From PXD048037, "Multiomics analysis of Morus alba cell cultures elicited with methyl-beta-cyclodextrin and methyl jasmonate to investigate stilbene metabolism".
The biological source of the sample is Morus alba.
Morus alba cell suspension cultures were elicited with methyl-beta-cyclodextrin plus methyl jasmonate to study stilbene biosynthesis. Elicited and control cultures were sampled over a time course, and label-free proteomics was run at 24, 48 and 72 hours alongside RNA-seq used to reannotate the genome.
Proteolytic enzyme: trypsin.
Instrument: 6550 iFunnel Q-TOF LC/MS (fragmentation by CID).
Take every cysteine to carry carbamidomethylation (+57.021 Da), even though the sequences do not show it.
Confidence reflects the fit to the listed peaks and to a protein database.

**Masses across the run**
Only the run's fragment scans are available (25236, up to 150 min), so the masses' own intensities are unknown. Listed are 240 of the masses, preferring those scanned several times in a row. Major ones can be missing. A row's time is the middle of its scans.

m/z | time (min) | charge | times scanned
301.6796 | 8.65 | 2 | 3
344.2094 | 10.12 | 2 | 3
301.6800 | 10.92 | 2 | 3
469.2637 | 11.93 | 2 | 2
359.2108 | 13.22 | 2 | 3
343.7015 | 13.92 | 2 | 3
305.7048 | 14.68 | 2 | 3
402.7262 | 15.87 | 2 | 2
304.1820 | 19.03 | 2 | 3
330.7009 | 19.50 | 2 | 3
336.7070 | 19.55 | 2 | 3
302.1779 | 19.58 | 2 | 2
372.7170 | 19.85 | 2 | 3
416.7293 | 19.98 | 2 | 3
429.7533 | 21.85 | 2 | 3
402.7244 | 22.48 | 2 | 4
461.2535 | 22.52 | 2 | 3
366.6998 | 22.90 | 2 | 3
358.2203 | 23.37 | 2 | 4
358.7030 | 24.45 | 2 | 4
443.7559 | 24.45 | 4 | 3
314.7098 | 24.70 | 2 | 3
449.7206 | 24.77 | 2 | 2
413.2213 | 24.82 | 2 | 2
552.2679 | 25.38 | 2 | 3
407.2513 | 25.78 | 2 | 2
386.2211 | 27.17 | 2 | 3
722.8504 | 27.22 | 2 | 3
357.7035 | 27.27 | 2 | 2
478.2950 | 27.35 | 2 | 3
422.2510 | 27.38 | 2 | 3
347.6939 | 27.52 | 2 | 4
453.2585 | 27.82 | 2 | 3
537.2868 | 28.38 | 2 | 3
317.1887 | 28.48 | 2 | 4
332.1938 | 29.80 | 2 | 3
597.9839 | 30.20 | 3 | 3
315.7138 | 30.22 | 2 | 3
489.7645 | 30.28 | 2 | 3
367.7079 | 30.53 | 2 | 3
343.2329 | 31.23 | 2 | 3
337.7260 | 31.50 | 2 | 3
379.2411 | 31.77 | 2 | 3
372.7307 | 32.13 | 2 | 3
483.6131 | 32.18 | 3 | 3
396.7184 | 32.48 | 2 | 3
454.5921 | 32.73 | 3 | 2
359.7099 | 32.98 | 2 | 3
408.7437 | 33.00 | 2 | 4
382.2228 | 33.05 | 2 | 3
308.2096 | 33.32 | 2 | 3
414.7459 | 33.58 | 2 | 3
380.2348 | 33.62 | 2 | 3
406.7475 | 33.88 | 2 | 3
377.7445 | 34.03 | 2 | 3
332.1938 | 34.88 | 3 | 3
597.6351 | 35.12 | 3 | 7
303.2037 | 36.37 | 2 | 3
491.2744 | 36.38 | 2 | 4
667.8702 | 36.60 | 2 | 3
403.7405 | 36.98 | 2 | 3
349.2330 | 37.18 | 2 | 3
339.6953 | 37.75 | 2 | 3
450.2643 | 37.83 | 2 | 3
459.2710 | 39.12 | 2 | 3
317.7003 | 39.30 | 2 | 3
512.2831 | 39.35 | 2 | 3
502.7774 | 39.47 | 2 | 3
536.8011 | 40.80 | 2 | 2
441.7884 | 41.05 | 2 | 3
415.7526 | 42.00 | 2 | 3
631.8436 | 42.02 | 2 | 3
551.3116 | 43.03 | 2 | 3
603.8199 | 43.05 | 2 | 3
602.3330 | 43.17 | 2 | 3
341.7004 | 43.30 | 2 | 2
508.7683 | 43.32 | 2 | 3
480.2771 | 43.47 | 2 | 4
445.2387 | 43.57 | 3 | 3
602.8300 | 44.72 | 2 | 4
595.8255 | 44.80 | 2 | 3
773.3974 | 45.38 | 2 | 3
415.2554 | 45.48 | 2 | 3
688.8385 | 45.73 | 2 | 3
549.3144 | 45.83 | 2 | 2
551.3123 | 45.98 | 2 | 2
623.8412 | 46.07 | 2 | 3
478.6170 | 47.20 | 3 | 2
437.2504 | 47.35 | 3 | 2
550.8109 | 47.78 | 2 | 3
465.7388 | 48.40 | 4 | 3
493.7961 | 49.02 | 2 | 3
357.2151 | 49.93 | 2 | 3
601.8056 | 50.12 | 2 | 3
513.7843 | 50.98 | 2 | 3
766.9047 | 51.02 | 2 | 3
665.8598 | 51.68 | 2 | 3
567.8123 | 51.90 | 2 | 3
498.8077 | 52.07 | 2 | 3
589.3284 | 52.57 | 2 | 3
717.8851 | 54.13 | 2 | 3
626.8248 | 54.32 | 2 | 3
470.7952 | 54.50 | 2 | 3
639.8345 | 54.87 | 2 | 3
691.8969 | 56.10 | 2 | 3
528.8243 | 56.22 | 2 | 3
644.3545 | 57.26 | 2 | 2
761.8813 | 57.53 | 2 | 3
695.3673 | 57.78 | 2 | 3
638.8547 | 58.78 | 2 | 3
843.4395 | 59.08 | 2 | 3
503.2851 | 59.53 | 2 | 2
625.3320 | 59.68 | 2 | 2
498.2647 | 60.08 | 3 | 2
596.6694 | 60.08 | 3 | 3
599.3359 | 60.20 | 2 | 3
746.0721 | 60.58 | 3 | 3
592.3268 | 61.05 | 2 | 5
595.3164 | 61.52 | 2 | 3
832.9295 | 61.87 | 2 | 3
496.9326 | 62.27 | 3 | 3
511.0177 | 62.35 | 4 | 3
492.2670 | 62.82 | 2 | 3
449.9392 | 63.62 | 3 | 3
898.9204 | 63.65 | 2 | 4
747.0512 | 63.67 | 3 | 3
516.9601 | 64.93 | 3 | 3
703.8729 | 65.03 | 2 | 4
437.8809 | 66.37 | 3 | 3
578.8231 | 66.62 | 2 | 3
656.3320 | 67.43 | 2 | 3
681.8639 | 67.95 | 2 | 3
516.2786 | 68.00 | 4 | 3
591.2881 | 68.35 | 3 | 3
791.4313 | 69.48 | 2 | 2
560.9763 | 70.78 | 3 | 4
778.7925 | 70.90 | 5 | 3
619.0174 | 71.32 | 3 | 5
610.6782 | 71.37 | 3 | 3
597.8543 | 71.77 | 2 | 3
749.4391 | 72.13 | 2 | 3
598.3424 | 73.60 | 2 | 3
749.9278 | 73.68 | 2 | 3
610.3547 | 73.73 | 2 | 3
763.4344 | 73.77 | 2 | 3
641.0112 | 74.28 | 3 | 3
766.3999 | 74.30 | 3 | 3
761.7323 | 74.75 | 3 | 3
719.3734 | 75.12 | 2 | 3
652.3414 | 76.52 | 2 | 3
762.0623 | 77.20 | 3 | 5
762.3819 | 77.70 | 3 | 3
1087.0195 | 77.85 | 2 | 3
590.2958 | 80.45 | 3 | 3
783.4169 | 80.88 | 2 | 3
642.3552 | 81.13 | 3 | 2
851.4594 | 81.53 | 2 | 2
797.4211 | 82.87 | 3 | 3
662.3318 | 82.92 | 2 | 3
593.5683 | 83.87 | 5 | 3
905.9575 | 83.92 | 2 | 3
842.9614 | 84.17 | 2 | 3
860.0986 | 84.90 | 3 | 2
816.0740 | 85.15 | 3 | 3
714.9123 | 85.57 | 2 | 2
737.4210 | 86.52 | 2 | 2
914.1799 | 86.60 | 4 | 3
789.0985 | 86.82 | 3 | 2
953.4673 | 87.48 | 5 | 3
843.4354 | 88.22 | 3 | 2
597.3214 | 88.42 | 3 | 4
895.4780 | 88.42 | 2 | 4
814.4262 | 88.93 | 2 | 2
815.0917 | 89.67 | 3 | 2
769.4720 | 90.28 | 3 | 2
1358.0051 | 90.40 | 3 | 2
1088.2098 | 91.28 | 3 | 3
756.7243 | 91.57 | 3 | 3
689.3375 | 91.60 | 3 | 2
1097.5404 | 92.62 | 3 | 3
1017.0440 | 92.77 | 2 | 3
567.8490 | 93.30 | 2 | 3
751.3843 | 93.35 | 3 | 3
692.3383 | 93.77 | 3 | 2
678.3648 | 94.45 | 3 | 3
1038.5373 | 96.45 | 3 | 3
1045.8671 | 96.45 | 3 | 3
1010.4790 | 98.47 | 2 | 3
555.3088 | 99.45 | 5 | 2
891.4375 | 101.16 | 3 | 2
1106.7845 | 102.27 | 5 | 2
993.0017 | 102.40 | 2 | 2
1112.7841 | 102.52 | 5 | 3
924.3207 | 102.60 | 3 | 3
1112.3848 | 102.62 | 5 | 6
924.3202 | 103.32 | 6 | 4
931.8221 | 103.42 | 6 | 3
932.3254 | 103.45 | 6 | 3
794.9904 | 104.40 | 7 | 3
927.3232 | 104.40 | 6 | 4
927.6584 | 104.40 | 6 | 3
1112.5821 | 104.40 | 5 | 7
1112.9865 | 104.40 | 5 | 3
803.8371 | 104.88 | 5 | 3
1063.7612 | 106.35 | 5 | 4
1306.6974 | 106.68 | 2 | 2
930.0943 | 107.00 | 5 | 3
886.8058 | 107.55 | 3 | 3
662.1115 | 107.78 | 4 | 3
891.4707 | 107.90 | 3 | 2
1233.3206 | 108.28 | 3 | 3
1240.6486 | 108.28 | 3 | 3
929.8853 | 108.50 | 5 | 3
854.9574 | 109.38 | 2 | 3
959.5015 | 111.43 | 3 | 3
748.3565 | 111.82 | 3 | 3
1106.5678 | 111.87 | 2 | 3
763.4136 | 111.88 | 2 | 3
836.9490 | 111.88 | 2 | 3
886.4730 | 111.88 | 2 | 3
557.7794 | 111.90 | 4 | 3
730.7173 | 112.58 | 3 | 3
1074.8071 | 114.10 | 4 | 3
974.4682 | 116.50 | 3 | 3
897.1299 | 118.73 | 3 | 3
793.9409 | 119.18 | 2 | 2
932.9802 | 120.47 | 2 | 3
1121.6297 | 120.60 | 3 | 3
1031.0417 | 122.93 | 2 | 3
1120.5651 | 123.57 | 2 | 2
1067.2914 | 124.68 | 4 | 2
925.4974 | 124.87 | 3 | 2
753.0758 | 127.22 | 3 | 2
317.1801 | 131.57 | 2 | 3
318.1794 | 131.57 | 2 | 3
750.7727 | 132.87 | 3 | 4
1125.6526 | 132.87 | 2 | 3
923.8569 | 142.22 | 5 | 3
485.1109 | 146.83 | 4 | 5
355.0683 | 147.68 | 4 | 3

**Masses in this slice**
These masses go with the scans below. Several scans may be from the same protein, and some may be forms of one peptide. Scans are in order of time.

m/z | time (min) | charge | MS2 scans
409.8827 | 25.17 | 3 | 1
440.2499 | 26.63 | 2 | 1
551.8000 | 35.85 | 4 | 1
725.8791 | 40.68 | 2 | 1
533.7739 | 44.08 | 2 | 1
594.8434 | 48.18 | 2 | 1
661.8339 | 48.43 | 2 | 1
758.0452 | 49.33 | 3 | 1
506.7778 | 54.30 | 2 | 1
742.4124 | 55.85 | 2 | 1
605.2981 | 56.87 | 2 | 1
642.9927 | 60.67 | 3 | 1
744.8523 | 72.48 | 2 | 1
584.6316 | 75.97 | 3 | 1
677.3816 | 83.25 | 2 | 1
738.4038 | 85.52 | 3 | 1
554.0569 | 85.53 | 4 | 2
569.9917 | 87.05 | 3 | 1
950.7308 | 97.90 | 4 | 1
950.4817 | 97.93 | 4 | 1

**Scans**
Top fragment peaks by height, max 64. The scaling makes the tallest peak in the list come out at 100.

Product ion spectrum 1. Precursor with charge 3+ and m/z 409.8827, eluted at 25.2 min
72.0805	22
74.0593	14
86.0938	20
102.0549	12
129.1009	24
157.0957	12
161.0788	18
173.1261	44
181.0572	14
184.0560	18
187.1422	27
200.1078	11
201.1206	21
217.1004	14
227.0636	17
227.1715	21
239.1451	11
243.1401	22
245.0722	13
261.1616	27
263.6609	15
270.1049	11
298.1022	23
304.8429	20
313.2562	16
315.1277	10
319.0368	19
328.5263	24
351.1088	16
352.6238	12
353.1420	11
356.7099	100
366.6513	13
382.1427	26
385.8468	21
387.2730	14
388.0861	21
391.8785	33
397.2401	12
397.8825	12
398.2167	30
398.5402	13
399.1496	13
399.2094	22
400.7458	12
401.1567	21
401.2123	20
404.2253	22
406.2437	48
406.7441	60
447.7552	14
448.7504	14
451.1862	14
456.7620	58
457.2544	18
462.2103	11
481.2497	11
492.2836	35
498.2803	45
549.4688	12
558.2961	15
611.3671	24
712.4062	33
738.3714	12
Ranking:
- EDATVTIVHSR, 99%
Peak identities:
  72.08 Imm-V
  74.06 Imm-T
  86.09 Imm-L/I
  102.05 a1
  200.11 y3++
  227.06 b2-H2O
  245.07 b2
  298.10 b3-H2O
  328.53 y9+++
  356.71 y6++
  397.24 y7-H2O++
  399.15 b4-H2O
  399.21 y3
  406.24 y7++
  447.76 y8-H2O++
  456.76 y8++
  481.25 y4-NH3
  492.28 y9++
  498.28 y4
  611.37 y5
  712.41 y6

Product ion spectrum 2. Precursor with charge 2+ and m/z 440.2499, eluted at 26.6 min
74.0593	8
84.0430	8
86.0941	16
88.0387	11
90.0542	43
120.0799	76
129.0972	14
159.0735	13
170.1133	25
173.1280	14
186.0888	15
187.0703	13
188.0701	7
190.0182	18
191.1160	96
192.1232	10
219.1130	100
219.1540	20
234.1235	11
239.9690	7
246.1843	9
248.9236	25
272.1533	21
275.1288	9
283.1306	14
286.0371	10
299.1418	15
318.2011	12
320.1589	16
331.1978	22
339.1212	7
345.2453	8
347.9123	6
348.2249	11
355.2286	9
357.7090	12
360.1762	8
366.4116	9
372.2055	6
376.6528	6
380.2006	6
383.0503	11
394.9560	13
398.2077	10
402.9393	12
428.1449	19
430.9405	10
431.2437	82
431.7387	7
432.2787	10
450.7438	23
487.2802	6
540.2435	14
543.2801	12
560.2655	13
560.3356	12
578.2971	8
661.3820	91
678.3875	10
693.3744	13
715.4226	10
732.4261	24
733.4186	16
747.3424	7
Ranking:
- FATGASVVK, 98%
Peak identities:
  74.06 Imm-T
  120.08 Imm-F
  191.12 a2
  219.11 b2
  246.18 y2
  320.16 b3
  331.20 y7++
  345.25 y3
  357.71 y8-H2O++
  431.24 parent-H2O++
  431.74 parent-NH3++
  432.28 y4
  560.34 y6
  661.38 y7
  732.43 y8

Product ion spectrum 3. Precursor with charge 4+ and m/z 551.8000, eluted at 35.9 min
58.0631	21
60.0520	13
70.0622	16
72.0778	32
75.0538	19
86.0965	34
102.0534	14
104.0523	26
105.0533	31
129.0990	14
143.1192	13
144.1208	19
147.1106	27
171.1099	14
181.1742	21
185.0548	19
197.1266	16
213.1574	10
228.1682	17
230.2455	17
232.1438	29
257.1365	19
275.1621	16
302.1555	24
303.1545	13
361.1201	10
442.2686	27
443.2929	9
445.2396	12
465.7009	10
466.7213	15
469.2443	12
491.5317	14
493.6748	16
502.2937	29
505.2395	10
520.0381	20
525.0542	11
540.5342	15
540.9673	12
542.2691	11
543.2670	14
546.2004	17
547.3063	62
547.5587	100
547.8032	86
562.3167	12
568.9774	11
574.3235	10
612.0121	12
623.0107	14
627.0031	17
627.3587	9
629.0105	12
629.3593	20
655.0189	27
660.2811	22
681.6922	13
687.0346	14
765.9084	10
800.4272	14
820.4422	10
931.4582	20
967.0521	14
Ranking: unassigned

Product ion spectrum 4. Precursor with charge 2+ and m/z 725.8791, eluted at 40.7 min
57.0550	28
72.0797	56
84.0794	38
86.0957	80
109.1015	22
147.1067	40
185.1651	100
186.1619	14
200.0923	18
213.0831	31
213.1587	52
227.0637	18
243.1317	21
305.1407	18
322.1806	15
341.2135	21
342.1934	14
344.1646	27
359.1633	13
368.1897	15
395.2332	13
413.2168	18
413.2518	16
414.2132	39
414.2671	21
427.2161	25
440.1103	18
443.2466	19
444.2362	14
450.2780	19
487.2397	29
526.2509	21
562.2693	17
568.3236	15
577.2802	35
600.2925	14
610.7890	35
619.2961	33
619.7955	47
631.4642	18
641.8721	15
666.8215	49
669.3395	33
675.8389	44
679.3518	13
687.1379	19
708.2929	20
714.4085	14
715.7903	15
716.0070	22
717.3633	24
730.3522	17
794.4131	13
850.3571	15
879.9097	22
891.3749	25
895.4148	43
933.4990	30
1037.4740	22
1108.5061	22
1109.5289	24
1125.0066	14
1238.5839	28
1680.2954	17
Ranking:
- LVETLTDNDFRK, 99%
Peak identities:
  72.08 Imm-V
  84.08 Imm-K-NH3
  86.10 Imm-L/I
  185.17 a2
  213.16 b2
  342.19 b3
  443.25 b4
  450.28 y3
  610.79 y10-H2O++
  619.80 y10++
  669.34 y11++
  679.35 y5
  717.36 parent-NH3++
  895.41 y7
  1109.53 y9
  1238.58 y10

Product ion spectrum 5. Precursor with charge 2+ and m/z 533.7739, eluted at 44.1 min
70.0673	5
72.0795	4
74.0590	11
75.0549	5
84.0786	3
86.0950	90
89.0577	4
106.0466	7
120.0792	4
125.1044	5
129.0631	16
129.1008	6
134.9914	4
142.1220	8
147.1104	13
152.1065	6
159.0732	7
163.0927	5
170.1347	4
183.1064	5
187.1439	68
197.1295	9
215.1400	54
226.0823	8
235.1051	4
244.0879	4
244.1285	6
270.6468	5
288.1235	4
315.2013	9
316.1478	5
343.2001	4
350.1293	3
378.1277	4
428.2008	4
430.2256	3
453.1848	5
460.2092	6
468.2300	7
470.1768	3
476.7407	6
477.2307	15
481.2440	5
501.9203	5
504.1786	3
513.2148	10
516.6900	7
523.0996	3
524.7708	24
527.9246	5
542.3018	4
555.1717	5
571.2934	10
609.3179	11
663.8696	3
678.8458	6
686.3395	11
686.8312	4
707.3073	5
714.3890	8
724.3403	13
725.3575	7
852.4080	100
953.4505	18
Ranking:
- LTGADFDSLK, 98%
Peak identities:
  74.06 Imm-T
  86.10 Imm-L/I
  120.08 Imm-F
  129.10 y1-H2O
  147.11 y1
  187.14 a2
  197.13 b2-H2O
  215.14 b2
  315.20 a4
  316.15 int(DSL)
  343.20 b4
  378.13 int(DFD)
  468.23 y9-H2O++
  477.23 y9++
  524.77 parent-H2O++
  609.32 y5
  707.31 y6-NH3
  724.34 y6
  852.41 y8
  953.45 y9

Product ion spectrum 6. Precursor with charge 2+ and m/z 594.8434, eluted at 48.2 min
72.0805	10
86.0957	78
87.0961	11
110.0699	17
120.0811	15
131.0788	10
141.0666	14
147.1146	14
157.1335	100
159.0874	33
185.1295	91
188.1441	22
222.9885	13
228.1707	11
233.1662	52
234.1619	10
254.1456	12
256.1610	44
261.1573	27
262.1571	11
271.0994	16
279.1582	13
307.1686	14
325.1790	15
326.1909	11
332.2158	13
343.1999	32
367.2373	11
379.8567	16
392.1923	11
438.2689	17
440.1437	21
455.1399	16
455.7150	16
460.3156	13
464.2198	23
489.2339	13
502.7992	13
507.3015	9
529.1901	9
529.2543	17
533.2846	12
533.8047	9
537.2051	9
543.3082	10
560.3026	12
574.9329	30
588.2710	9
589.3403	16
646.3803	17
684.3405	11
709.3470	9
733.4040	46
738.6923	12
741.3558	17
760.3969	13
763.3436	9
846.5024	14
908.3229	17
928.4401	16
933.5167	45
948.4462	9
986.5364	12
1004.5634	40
Ranking:
- AIASLSGETIVK, 99%
Peak identities:
  72.08 Imm-V
  86.10 Imm-L/I
  147.11 y1
  157.13 a2
  185.13 b2
  228.17 a3
  256.16 b3
  343.20 b4
  438.27 b5-H2O
  460.32 y4
  543.31 b6
  646.38 y6
  733.40 y7
  846.50 y8
  933.52 y9
  986.54 y10-H2O
  1004.56 y10

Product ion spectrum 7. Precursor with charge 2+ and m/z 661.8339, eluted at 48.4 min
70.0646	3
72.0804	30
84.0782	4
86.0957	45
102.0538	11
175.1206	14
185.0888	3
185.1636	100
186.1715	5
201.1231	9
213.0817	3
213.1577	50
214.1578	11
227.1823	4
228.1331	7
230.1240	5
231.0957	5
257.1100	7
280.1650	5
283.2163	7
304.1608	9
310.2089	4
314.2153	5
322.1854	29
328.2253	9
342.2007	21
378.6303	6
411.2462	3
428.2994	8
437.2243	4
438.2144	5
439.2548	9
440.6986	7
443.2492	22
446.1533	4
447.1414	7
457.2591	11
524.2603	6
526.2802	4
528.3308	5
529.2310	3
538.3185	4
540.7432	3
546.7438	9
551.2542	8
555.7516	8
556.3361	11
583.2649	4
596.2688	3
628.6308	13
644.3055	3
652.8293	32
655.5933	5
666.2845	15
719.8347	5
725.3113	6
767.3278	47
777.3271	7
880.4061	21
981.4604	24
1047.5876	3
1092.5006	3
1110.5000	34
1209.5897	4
Relative to scan 4, this peptide measures about 128.09 Da lighter. Recurring here: that scan's b2, b3 and b4. Shifted by that mass: scan 4's y3 to 322.19 (y2 here), y5 to 551.25 (y4 here), y7 to 767.33 (y6 here), y9 to 981.46 (y8 here), y10 to 1110.50 (y9 here).
Ranking:
- LVETLTDNDFR, 99%
Peak identities:
  72.08 Imm-V
  86.10 Imm-L/I
  102.05 Imm-E
  175.12 y1
  185.16 a2
  213.16 b2
  231.10 int(ET)
  322.19 y2
  342.20 b3
  443.25 b4
  538.32 b5-H2O
  546.74 y9-H2O++
  551.25 y4
  555.75 y9++
  556.34 b5
  652.83 parent-H2O++
  666.28 y5
  767.33 y6
  880.41 y7
  981.46 y8
  1092.50 y9-H2O
  1110.50 y9
  1209.59 y10

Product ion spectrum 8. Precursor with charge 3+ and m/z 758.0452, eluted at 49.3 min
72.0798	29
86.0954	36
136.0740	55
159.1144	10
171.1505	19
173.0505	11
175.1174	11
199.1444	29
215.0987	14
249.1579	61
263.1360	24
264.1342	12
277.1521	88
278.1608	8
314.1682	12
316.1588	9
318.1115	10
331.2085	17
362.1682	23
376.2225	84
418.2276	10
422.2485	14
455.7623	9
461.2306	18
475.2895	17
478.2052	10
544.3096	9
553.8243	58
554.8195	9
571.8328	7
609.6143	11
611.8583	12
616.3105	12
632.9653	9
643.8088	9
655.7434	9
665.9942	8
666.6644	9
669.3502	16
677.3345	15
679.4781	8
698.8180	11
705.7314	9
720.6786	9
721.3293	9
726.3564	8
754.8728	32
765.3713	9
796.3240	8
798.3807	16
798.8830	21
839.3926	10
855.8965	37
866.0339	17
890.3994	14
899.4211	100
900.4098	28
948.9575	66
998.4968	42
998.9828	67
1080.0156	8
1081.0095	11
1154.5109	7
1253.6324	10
Ranking:
- IYVVSDSGDDDPVNPRPGTLR, 99%
Peak identities:
  72.08 Imm-V
  86.10 Imm-L/I
  136.07 Imm-Y
  175.12 y1
  199.14 int(VV)
  249.16 a2
  263.14 int(YV)
  277.15 b2
  376.22 b3
  455.76 y8++
  475.29 b4
  544.31 b5-H2O
  553.82 y10++
  632.97 y18+++
  665.99 y19+++
  726.36 y13++
  754.87 y14++
  798.38 y15++
  798.88 y15++ isotope
  855.90 y16++
  890.40 y17-H2O++
  899.42 y17++
  948.96 y18++
  998.50 y19++
  1080.02 y20++

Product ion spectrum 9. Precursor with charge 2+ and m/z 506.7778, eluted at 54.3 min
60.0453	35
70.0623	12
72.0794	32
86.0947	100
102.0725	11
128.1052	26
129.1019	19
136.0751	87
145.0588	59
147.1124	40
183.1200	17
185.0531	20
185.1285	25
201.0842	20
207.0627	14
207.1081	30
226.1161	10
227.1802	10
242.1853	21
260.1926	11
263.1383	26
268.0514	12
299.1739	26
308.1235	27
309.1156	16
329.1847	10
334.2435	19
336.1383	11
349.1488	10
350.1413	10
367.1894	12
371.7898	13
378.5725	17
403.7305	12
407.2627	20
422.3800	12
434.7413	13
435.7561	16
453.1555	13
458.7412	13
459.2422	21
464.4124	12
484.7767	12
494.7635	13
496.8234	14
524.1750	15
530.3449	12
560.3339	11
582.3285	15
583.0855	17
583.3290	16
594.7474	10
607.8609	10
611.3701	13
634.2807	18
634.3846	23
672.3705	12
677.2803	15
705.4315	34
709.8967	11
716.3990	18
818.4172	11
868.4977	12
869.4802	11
Ranking:
- SGYANIFIK, 99%
Peak identities:
  60.05 a1
  86.09 Imm-L/I
  129.10 y1-H2O
  136.08 Imm-Y
  145.06 b2
  147.11 y1
  242.19 y2-H2O
  260.19 y2
  308.12 b3
  349.15 int(YAN)
  407.26 y3
  434.74 y7++
  634.38 y5
  705.43 y6
  868.50 y7

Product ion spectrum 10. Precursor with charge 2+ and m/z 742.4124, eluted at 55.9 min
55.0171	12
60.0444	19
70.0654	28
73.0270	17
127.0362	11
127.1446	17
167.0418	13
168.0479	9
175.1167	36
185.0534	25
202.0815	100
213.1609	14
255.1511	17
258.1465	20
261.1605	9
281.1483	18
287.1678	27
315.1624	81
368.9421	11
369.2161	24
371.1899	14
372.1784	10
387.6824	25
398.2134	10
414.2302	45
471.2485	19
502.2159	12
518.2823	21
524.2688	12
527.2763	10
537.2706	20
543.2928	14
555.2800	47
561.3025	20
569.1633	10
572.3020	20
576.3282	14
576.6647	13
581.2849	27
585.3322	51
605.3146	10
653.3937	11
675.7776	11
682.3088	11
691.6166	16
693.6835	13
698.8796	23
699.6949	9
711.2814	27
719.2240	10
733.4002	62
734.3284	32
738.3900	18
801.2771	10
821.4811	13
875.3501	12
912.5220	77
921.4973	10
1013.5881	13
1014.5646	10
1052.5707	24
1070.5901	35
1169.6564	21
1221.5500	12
Ranking:
- SNIVGTPASQLLQR, 90%
Peak identities:
  60.04 a1
  70.07 Imm-P
  175.12 y1
  185.05 b2-NH3
  202.08 b2
  287.17 a3
  315.16 b3
  414.23 b4
  471.25 b5
  527.28 y10-NH3++
  555.28 b6-NH3
  572.30 b6
  576.33 y11-H2O++
  585.33 y11++
  733.40 parent-H2O++
  912.52 y8
  1052.57 y10-H2O
  1070.59 y10
  1169.66 y11

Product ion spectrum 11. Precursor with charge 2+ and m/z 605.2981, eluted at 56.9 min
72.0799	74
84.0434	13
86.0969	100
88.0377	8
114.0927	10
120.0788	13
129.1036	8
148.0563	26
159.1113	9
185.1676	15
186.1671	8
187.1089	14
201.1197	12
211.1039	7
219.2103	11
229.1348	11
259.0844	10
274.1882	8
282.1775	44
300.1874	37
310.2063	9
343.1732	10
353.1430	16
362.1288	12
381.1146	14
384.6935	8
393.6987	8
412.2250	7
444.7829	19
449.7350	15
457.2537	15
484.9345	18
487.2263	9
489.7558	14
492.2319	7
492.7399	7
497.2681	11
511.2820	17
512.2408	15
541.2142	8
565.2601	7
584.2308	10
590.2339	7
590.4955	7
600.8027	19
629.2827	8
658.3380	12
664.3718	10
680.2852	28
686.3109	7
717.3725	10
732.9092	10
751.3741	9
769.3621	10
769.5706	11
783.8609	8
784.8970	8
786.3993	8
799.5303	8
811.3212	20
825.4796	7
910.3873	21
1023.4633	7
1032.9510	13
Ranking:
- VSIVMDQMMR, 90%
Peak identities:
  72.08 Imm-V
  84.04 Imm-Q-NH3
  86.10 Imm-L/I
  88.04 Imm-D
  159.11 a2
  187.11 b2
  282.18 b3-H2O
  300.19 b3
  512.24 y8++
  565.26 y4
  680.29 y5
  811.32 y6
  910.39 y7
  1023.46 y8

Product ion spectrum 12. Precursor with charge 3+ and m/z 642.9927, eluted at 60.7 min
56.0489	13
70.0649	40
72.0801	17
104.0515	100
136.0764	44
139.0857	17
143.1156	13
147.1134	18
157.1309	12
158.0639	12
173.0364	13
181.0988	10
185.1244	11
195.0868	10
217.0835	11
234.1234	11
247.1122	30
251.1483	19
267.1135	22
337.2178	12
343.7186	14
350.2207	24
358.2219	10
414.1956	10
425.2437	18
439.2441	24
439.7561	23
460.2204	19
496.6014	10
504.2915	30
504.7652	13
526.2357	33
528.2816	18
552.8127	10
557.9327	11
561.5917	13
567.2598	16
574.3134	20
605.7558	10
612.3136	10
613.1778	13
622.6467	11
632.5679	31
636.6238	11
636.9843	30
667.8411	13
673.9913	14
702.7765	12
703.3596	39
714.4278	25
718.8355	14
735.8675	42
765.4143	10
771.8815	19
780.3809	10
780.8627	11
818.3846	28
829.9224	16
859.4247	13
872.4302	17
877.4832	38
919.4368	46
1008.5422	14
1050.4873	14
Ranking:
- IHVPGPLYMTDEEAAGVK, 99%
Peak identities:
  70.06 Imm-P
  72.08 Imm-V
  104.05 Imm-M
  136.08 Imm-Y
  147.11 y1
  251.15 b2
  350.22 b3
  439.24 b8++
  460.22 y9++
  504.29 b5
  504.77 b9++
  528.28 int(PGPLY)
  574.31 y6
  636.98 parent-H2O+++
  703.36 y7
  714.43 b7
  780.38 y15-H2O++
  780.86 y15-NH3++
  818.38 y8
  829.92 y16-H2O++
  877.48 b8
  919.44 y9
  1008.54 b9
  1050.49 y10

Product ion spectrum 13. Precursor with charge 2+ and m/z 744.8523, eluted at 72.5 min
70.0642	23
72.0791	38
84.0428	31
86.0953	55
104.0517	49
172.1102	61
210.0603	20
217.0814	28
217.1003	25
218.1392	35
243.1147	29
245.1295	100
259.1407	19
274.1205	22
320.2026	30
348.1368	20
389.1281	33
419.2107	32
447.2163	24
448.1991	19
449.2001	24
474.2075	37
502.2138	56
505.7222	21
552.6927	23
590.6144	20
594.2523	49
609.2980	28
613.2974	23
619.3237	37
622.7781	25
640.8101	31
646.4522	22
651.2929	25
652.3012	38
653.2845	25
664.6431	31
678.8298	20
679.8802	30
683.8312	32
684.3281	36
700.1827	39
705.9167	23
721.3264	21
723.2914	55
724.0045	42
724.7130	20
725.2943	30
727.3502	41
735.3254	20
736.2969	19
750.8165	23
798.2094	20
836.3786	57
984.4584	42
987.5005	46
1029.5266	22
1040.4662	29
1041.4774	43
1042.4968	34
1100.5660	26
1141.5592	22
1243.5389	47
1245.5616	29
Ranking:
- SEGDLFLNGAYFR, 90%
Peak identities:
  84.04 Imm-E-H2O
  86.10 Imm-L/I
  217.08 b2
  389.13 b4
  502.21 b5
  727.35 y6
  987.50 y8

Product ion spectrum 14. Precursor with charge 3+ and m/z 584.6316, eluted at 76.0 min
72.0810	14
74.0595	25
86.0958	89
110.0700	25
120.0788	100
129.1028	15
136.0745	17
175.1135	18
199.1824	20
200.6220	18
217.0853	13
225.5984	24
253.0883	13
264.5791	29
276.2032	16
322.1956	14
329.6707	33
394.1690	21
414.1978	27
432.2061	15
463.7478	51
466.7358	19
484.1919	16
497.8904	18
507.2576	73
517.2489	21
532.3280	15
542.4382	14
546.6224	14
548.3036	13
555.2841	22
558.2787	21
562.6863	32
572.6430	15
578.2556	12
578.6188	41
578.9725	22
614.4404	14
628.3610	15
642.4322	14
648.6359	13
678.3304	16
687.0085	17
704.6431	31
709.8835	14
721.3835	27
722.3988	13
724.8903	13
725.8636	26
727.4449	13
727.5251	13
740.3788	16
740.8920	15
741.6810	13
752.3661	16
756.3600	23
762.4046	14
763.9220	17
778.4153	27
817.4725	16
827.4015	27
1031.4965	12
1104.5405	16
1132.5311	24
Ranking:
- ALHDTFAAFGTILSCK, 99%
Peak identities:
  74.06 y1++
  86.10 Imm-L/I
  110.07 Imm-H
  120.08 Imm-F
  129.10 y1-H2O
  394.17 y3
  414.20 b8++
  507.26 y4
  578.62 parent-H2O+++
  721.38 y6
  756.36 b7
  778.42 y7
  827.40 b8
  1031.50 b10
  1104.54 a11
  1132.53 b11

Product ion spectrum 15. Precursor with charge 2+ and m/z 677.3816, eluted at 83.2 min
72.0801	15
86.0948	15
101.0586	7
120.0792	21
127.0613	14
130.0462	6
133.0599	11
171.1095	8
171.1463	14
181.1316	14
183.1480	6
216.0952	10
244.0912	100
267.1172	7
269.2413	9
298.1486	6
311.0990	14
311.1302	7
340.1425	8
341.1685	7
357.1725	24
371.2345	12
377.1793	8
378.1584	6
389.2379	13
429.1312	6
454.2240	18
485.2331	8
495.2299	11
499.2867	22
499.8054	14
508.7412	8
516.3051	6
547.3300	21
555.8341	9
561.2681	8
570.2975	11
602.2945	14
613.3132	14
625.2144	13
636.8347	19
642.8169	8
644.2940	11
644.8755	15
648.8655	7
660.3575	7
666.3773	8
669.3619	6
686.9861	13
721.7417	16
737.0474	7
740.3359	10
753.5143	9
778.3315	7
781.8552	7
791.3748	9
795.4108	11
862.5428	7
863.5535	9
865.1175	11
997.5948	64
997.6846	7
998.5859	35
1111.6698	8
Ranking:
- DQLPLVLDALEK, 90%
Peak identities:
  72.08 Imm-V
  86.09 Imm-L/I
  216.10 a2
  244.09 b2
  340.14 b3-NH3
  357.17 b3
  371.23 y3-H2O
  389.24 y3
  454.22 b4
  499.29 y9++
  547.33 y10-NH3++
  555.83 y10++
  666.38 b6
  997.59 y9

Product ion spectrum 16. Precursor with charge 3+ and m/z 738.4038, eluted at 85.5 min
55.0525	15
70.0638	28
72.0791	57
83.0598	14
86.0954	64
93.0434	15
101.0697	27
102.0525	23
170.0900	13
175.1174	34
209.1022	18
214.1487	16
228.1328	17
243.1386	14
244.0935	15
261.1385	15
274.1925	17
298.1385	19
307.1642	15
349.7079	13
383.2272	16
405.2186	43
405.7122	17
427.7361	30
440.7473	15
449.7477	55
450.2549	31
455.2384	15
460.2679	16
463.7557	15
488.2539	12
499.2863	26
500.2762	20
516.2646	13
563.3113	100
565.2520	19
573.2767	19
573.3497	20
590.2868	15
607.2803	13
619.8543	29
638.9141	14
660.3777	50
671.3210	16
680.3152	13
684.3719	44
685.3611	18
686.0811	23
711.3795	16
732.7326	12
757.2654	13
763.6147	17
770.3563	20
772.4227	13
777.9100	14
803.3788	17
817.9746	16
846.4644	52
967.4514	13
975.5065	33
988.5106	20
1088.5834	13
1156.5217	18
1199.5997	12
Ranking:
- AHAVHPITAVQLEWSLWVR, 99%
Peak identities:
  70.06 Imm-P
  72.08 Imm-V
  86.10 Imm-L/I
  101.07 Imm-Q
  175.12 y1
  209.10 b2
  228.13 int(VQ)
  274.19 y2
  307.16 b6++
  383.23 int(PITA)
  405.22 b8-H2O++
  440.75 b9-H2O++
  449.75 b9++
  460.27 y3
  488.25 y7++
  499.29 b10++
  516.26 b5
  563.31 b11++
  573.35 y4
  619.85 b12++
  660.38 y5
  684.37 b13++
  685.36 y11-NH3++
  732.73 parent-NH3+++
  846.46 y6
  975.51 y7
  1088.58 y8
  1199.60 y9-NH3

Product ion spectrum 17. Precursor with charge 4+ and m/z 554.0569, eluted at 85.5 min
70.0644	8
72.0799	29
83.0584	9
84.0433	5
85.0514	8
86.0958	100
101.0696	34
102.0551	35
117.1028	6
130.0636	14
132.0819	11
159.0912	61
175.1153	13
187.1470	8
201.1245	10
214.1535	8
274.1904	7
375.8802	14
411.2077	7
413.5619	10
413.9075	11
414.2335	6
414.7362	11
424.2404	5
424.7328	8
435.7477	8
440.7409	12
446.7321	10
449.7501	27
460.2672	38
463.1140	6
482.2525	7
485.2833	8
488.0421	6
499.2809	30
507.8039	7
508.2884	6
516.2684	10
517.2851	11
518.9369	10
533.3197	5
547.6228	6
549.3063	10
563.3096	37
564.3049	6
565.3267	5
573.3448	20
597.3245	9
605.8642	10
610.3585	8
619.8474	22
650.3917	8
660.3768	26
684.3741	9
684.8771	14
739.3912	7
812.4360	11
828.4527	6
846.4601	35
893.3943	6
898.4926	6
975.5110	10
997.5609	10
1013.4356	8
Same neutral mass as scan 16, in a different charge state and at about the same time. Shared peaks include scan 16's b12++, b13++, y2, y3, y4, y5, y6 and y7.
Ranking:
- AHAVHPITAVQLEWSLWVR, 99%
Peak identities:
  70.06 Imm-P
  72.08 Imm-V
  84.04 Imm-E-H2O
  86.10 Imm-L/I
  101.07 Imm-Q
  102.06 Imm-E
  159.09 Imm-W
  201.12 int(SL)
  274.19 y2
  375.88 b11+++
  414.23 b8++
  414.74 y6-H2O++
  440.74 b9-H2O++
  449.75 b9++
  460.27 y3
  499.28 b10++
  516.27 b5
  547.62 b15+++
  563.31 b11++
  573.34 y4
  610.36 int(PITAVQ)
  619.85 b12++
  660.38 y5
  684.37 b13++
  684.88 y11-H2O++
  828.45 y6-H2O
  846.46 y6
  898.49 b9
  975.51 y7
  997.56 b10

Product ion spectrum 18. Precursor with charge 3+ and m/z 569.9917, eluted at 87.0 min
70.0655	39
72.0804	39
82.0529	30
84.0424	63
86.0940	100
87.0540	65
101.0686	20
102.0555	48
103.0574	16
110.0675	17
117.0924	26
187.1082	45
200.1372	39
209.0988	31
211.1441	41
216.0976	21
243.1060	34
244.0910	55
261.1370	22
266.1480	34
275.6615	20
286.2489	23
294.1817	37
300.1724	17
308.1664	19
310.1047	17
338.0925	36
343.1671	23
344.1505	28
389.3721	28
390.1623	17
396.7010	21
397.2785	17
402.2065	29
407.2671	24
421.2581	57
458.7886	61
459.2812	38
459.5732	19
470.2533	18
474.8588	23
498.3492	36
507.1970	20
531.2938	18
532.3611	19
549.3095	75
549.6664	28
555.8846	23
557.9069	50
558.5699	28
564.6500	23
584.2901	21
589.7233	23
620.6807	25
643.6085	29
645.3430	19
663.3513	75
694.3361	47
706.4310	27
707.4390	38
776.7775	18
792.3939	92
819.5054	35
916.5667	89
Ranking:
- HAVIQNEPLWIIFK, 99%
Peak identities:
  70.07 Imm-P
  72.08 Imm-V
  86.09 Imm-L/I
  87.05 Imm-N
  102.06 Imm-E
  294.18 y2
  308.17 b3
  396.70 b7++
  407.27 y3
  421.26 b4
  458.79 y7++
  531.29 b5-H2O
  549.31 b5
  645.34 b6-H2O
  663.35 b6
  706.43 y5
  792.39 b7
  819.51 y6
  916.57 y7

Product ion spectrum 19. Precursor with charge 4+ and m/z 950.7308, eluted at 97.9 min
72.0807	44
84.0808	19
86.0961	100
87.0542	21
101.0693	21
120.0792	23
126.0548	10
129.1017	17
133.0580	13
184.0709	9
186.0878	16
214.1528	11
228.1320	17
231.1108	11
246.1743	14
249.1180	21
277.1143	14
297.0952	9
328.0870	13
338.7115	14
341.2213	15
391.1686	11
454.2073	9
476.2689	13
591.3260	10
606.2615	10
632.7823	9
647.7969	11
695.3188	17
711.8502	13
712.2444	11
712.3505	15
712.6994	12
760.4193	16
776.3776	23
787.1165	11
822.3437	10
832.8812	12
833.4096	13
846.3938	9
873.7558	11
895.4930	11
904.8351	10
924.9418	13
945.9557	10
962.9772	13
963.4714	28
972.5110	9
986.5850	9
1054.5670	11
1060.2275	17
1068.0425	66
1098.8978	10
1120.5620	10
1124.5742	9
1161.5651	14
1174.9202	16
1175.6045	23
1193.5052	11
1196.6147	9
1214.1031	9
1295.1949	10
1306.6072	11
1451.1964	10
Ranking:
- EFNDDPSVHGILVQLPLPSHMNEENILNAVSIEK via the M+1 peak, 75%
- EFNDDPSVHGILVQ(+0.98)LPLPSHMNEENILNAVSIEK, 10%
A deamidated peptide is hard to tell from a heavier isotope of the unmodified one.
Peak identities for the leading candidate:
  72.08 Imm-V
  84.08 Imm-K-NH3
  86.10 Imm-L/I
  87.05 Imm-N
  101.07 Imm-Q
  120.08 Imm-F
  129.10 y1-H2O
  186.09 int(NA)
  228.13 int(VQ)
  277.11 b2
  391.17 b3
  476.27 y4
  591.33 int(PSVHGI)
  606.26 b11++
  712.35 b13++
  760.42 y7
  776.38 b14++
  962.98 y17++
  963.47 y17++ isotope
  986.59 y9
  1060.23 y29+++
  1068.04 y19++
  1124.57 y20++
  1174.92 y32+++
  1193.51 b11-H2O
  1306.61 b12-H2O

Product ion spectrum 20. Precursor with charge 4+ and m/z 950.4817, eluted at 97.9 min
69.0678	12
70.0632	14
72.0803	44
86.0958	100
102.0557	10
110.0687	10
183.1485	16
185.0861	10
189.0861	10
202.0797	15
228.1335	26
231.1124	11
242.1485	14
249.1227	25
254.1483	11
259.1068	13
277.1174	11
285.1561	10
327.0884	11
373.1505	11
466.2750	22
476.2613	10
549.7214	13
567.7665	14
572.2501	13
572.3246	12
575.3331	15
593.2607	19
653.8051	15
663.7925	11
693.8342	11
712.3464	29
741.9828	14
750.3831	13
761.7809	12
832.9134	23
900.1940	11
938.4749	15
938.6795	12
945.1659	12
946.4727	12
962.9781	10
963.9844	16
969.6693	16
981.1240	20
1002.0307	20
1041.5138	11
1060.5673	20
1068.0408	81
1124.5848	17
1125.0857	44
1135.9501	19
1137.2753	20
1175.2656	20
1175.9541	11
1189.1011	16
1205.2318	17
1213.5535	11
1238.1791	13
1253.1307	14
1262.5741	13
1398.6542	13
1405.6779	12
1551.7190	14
Ranking:
- EFNDDPSVHGILVQLPLPSHMNEENILNAVSIEK, 60%
Peak identities:
  70.06 Imm-P
  72.08 Imm-V
  86.10 Imm-L/I
  102.06 a1
  110.07 Imm-H
  228.13 int(VQ)
  242.15 int(QL)
  249.12 a2
  259.11 b2-H2O
  277.12 b2
  285.16 int(NAV)
  373.15 b3-H2O
  549.72 b10++
  575.33 y5
  653.81 b12-H2O++
  712.35 b13++
  832.91 b15++
  962.98 y17++
  1068.04 y19++
  1124.58 y20++
  1125.09 y20++ isotope
  1175.27 b32+++
  1398.65 b25-NH3++
  1405.68 b13-H2O
  1551.72 b14

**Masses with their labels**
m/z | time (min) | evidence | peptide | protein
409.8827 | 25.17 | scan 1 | EDATVTIVHSR | Bifunctional protein FolD (W9RX84)
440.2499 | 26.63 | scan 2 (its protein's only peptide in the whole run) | FATGASVVK | Density-regulated-like protein (W9QJQ5) (rests on one peptide)
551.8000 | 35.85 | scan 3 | unassigned | -
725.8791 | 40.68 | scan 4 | LVETLTDNDFRK | NADP-dependent oxidoreductase domain-containing protein (W9RWG0)
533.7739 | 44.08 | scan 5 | LTGADFDSLK | RNA-binding protein 8A (W9RID6)
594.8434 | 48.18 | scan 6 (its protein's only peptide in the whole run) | AIASLSGETIVK | Protein RCC2-like protein (W9RZ02) (rests on one peptide)
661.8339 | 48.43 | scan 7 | LVETLTDNDFR | NADP-dependent oxidoreductase domain-containing protein (W9RWG0)
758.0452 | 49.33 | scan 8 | IYVVSDSGDDDPVNPRPGTLR | Pectate lyase (W9SGL1)
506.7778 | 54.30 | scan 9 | SGYANIFIK | Polyadenylate-binding protein (W9QI86)
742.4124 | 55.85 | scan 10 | SNIVGTPASQLLQR | Bifunctional protein FolD (W9RX84)
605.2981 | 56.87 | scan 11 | VSIVMDQMMR | Delta-1-pyrroline-5-carboxylate dehydrogenase 12A1 (W9QIA3)
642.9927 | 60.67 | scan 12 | IHVPGPLYMTDEEAAGVK | Agmatine deiminase (W9R8W8)
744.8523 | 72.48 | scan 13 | SEGDLFLNGAYFR | Pectate lyase (W9SGL1)
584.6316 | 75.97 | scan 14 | ALHDTFAAFGTILSCK | Polyadenylate-binding protein (W9QI86)
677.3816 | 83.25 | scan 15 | DQLPLVLDALEK | Delta-1-pyrroline-5-carboxylate dehydrogenase 12A1 (W9QIA3)
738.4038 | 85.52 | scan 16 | AHAVHPITAVQLEWSLWVR | NADP-dependent oxidoreductase domain-containing protein (W9RWG0)
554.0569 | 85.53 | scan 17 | AHAVHPITAVQLEWSLWVR | NADP-dependent oxidoreductase domain-containing protein (W9RWG0)
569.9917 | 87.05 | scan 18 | HAVIQNEPLWIIFK | Pectate lyase (W9SGL1)
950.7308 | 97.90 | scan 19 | EFNDDPSVHGILVQLPLPSHMNEENILNAVSIEK via the M+1 peak (uncertain) | Bifunctional protein FolD (W9RX84)
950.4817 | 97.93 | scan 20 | EFNDDPSVHGILVQLPLPSHMNEENILNAVSIEK (uncertain) | Bifunctional protein FolD (W9RX84), if the peptide is right

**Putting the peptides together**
- Scans 1, 10 and 19: 3 peptides of Bifunctional protein FolD (L484_006559, W9RX84, Morus notabilis). These scans cover residues 160-193 and 245-269 of its 369 residues. Scan 20 may belong here too.
- Scans 4, 7, 16 and 17: 3 peptides of NADP-dependent oxidoreductase domain-containing protein (L484_021750, W9RWG0, Morus notabilis). These scans cover residues 194-212 and 246-257 of its 369 residues.
- Scans 8, 13 and 18: 3 peptides of Pectate lyase (L484_017690, W9SGL1, Morus notabilis). These scans cover residues 94-128 and 344-356 of its 398 residues.
- Scans 9 and 14: 2 peptides of Polyadenylate-binding protein (L484_002728, W9QI86, Morus notabilis). These scans cover residues 109-117 and 127-142 of its 646 residues.
- Scans 11 and 15: 2 peptides of Delta-1-pyrroline-5-carboxylate dehydrogenase 12A1 (L484_007630, W9QIA3, Morus notabilis). These scans cover residues 338-347 and 557-568 of its 648 residues.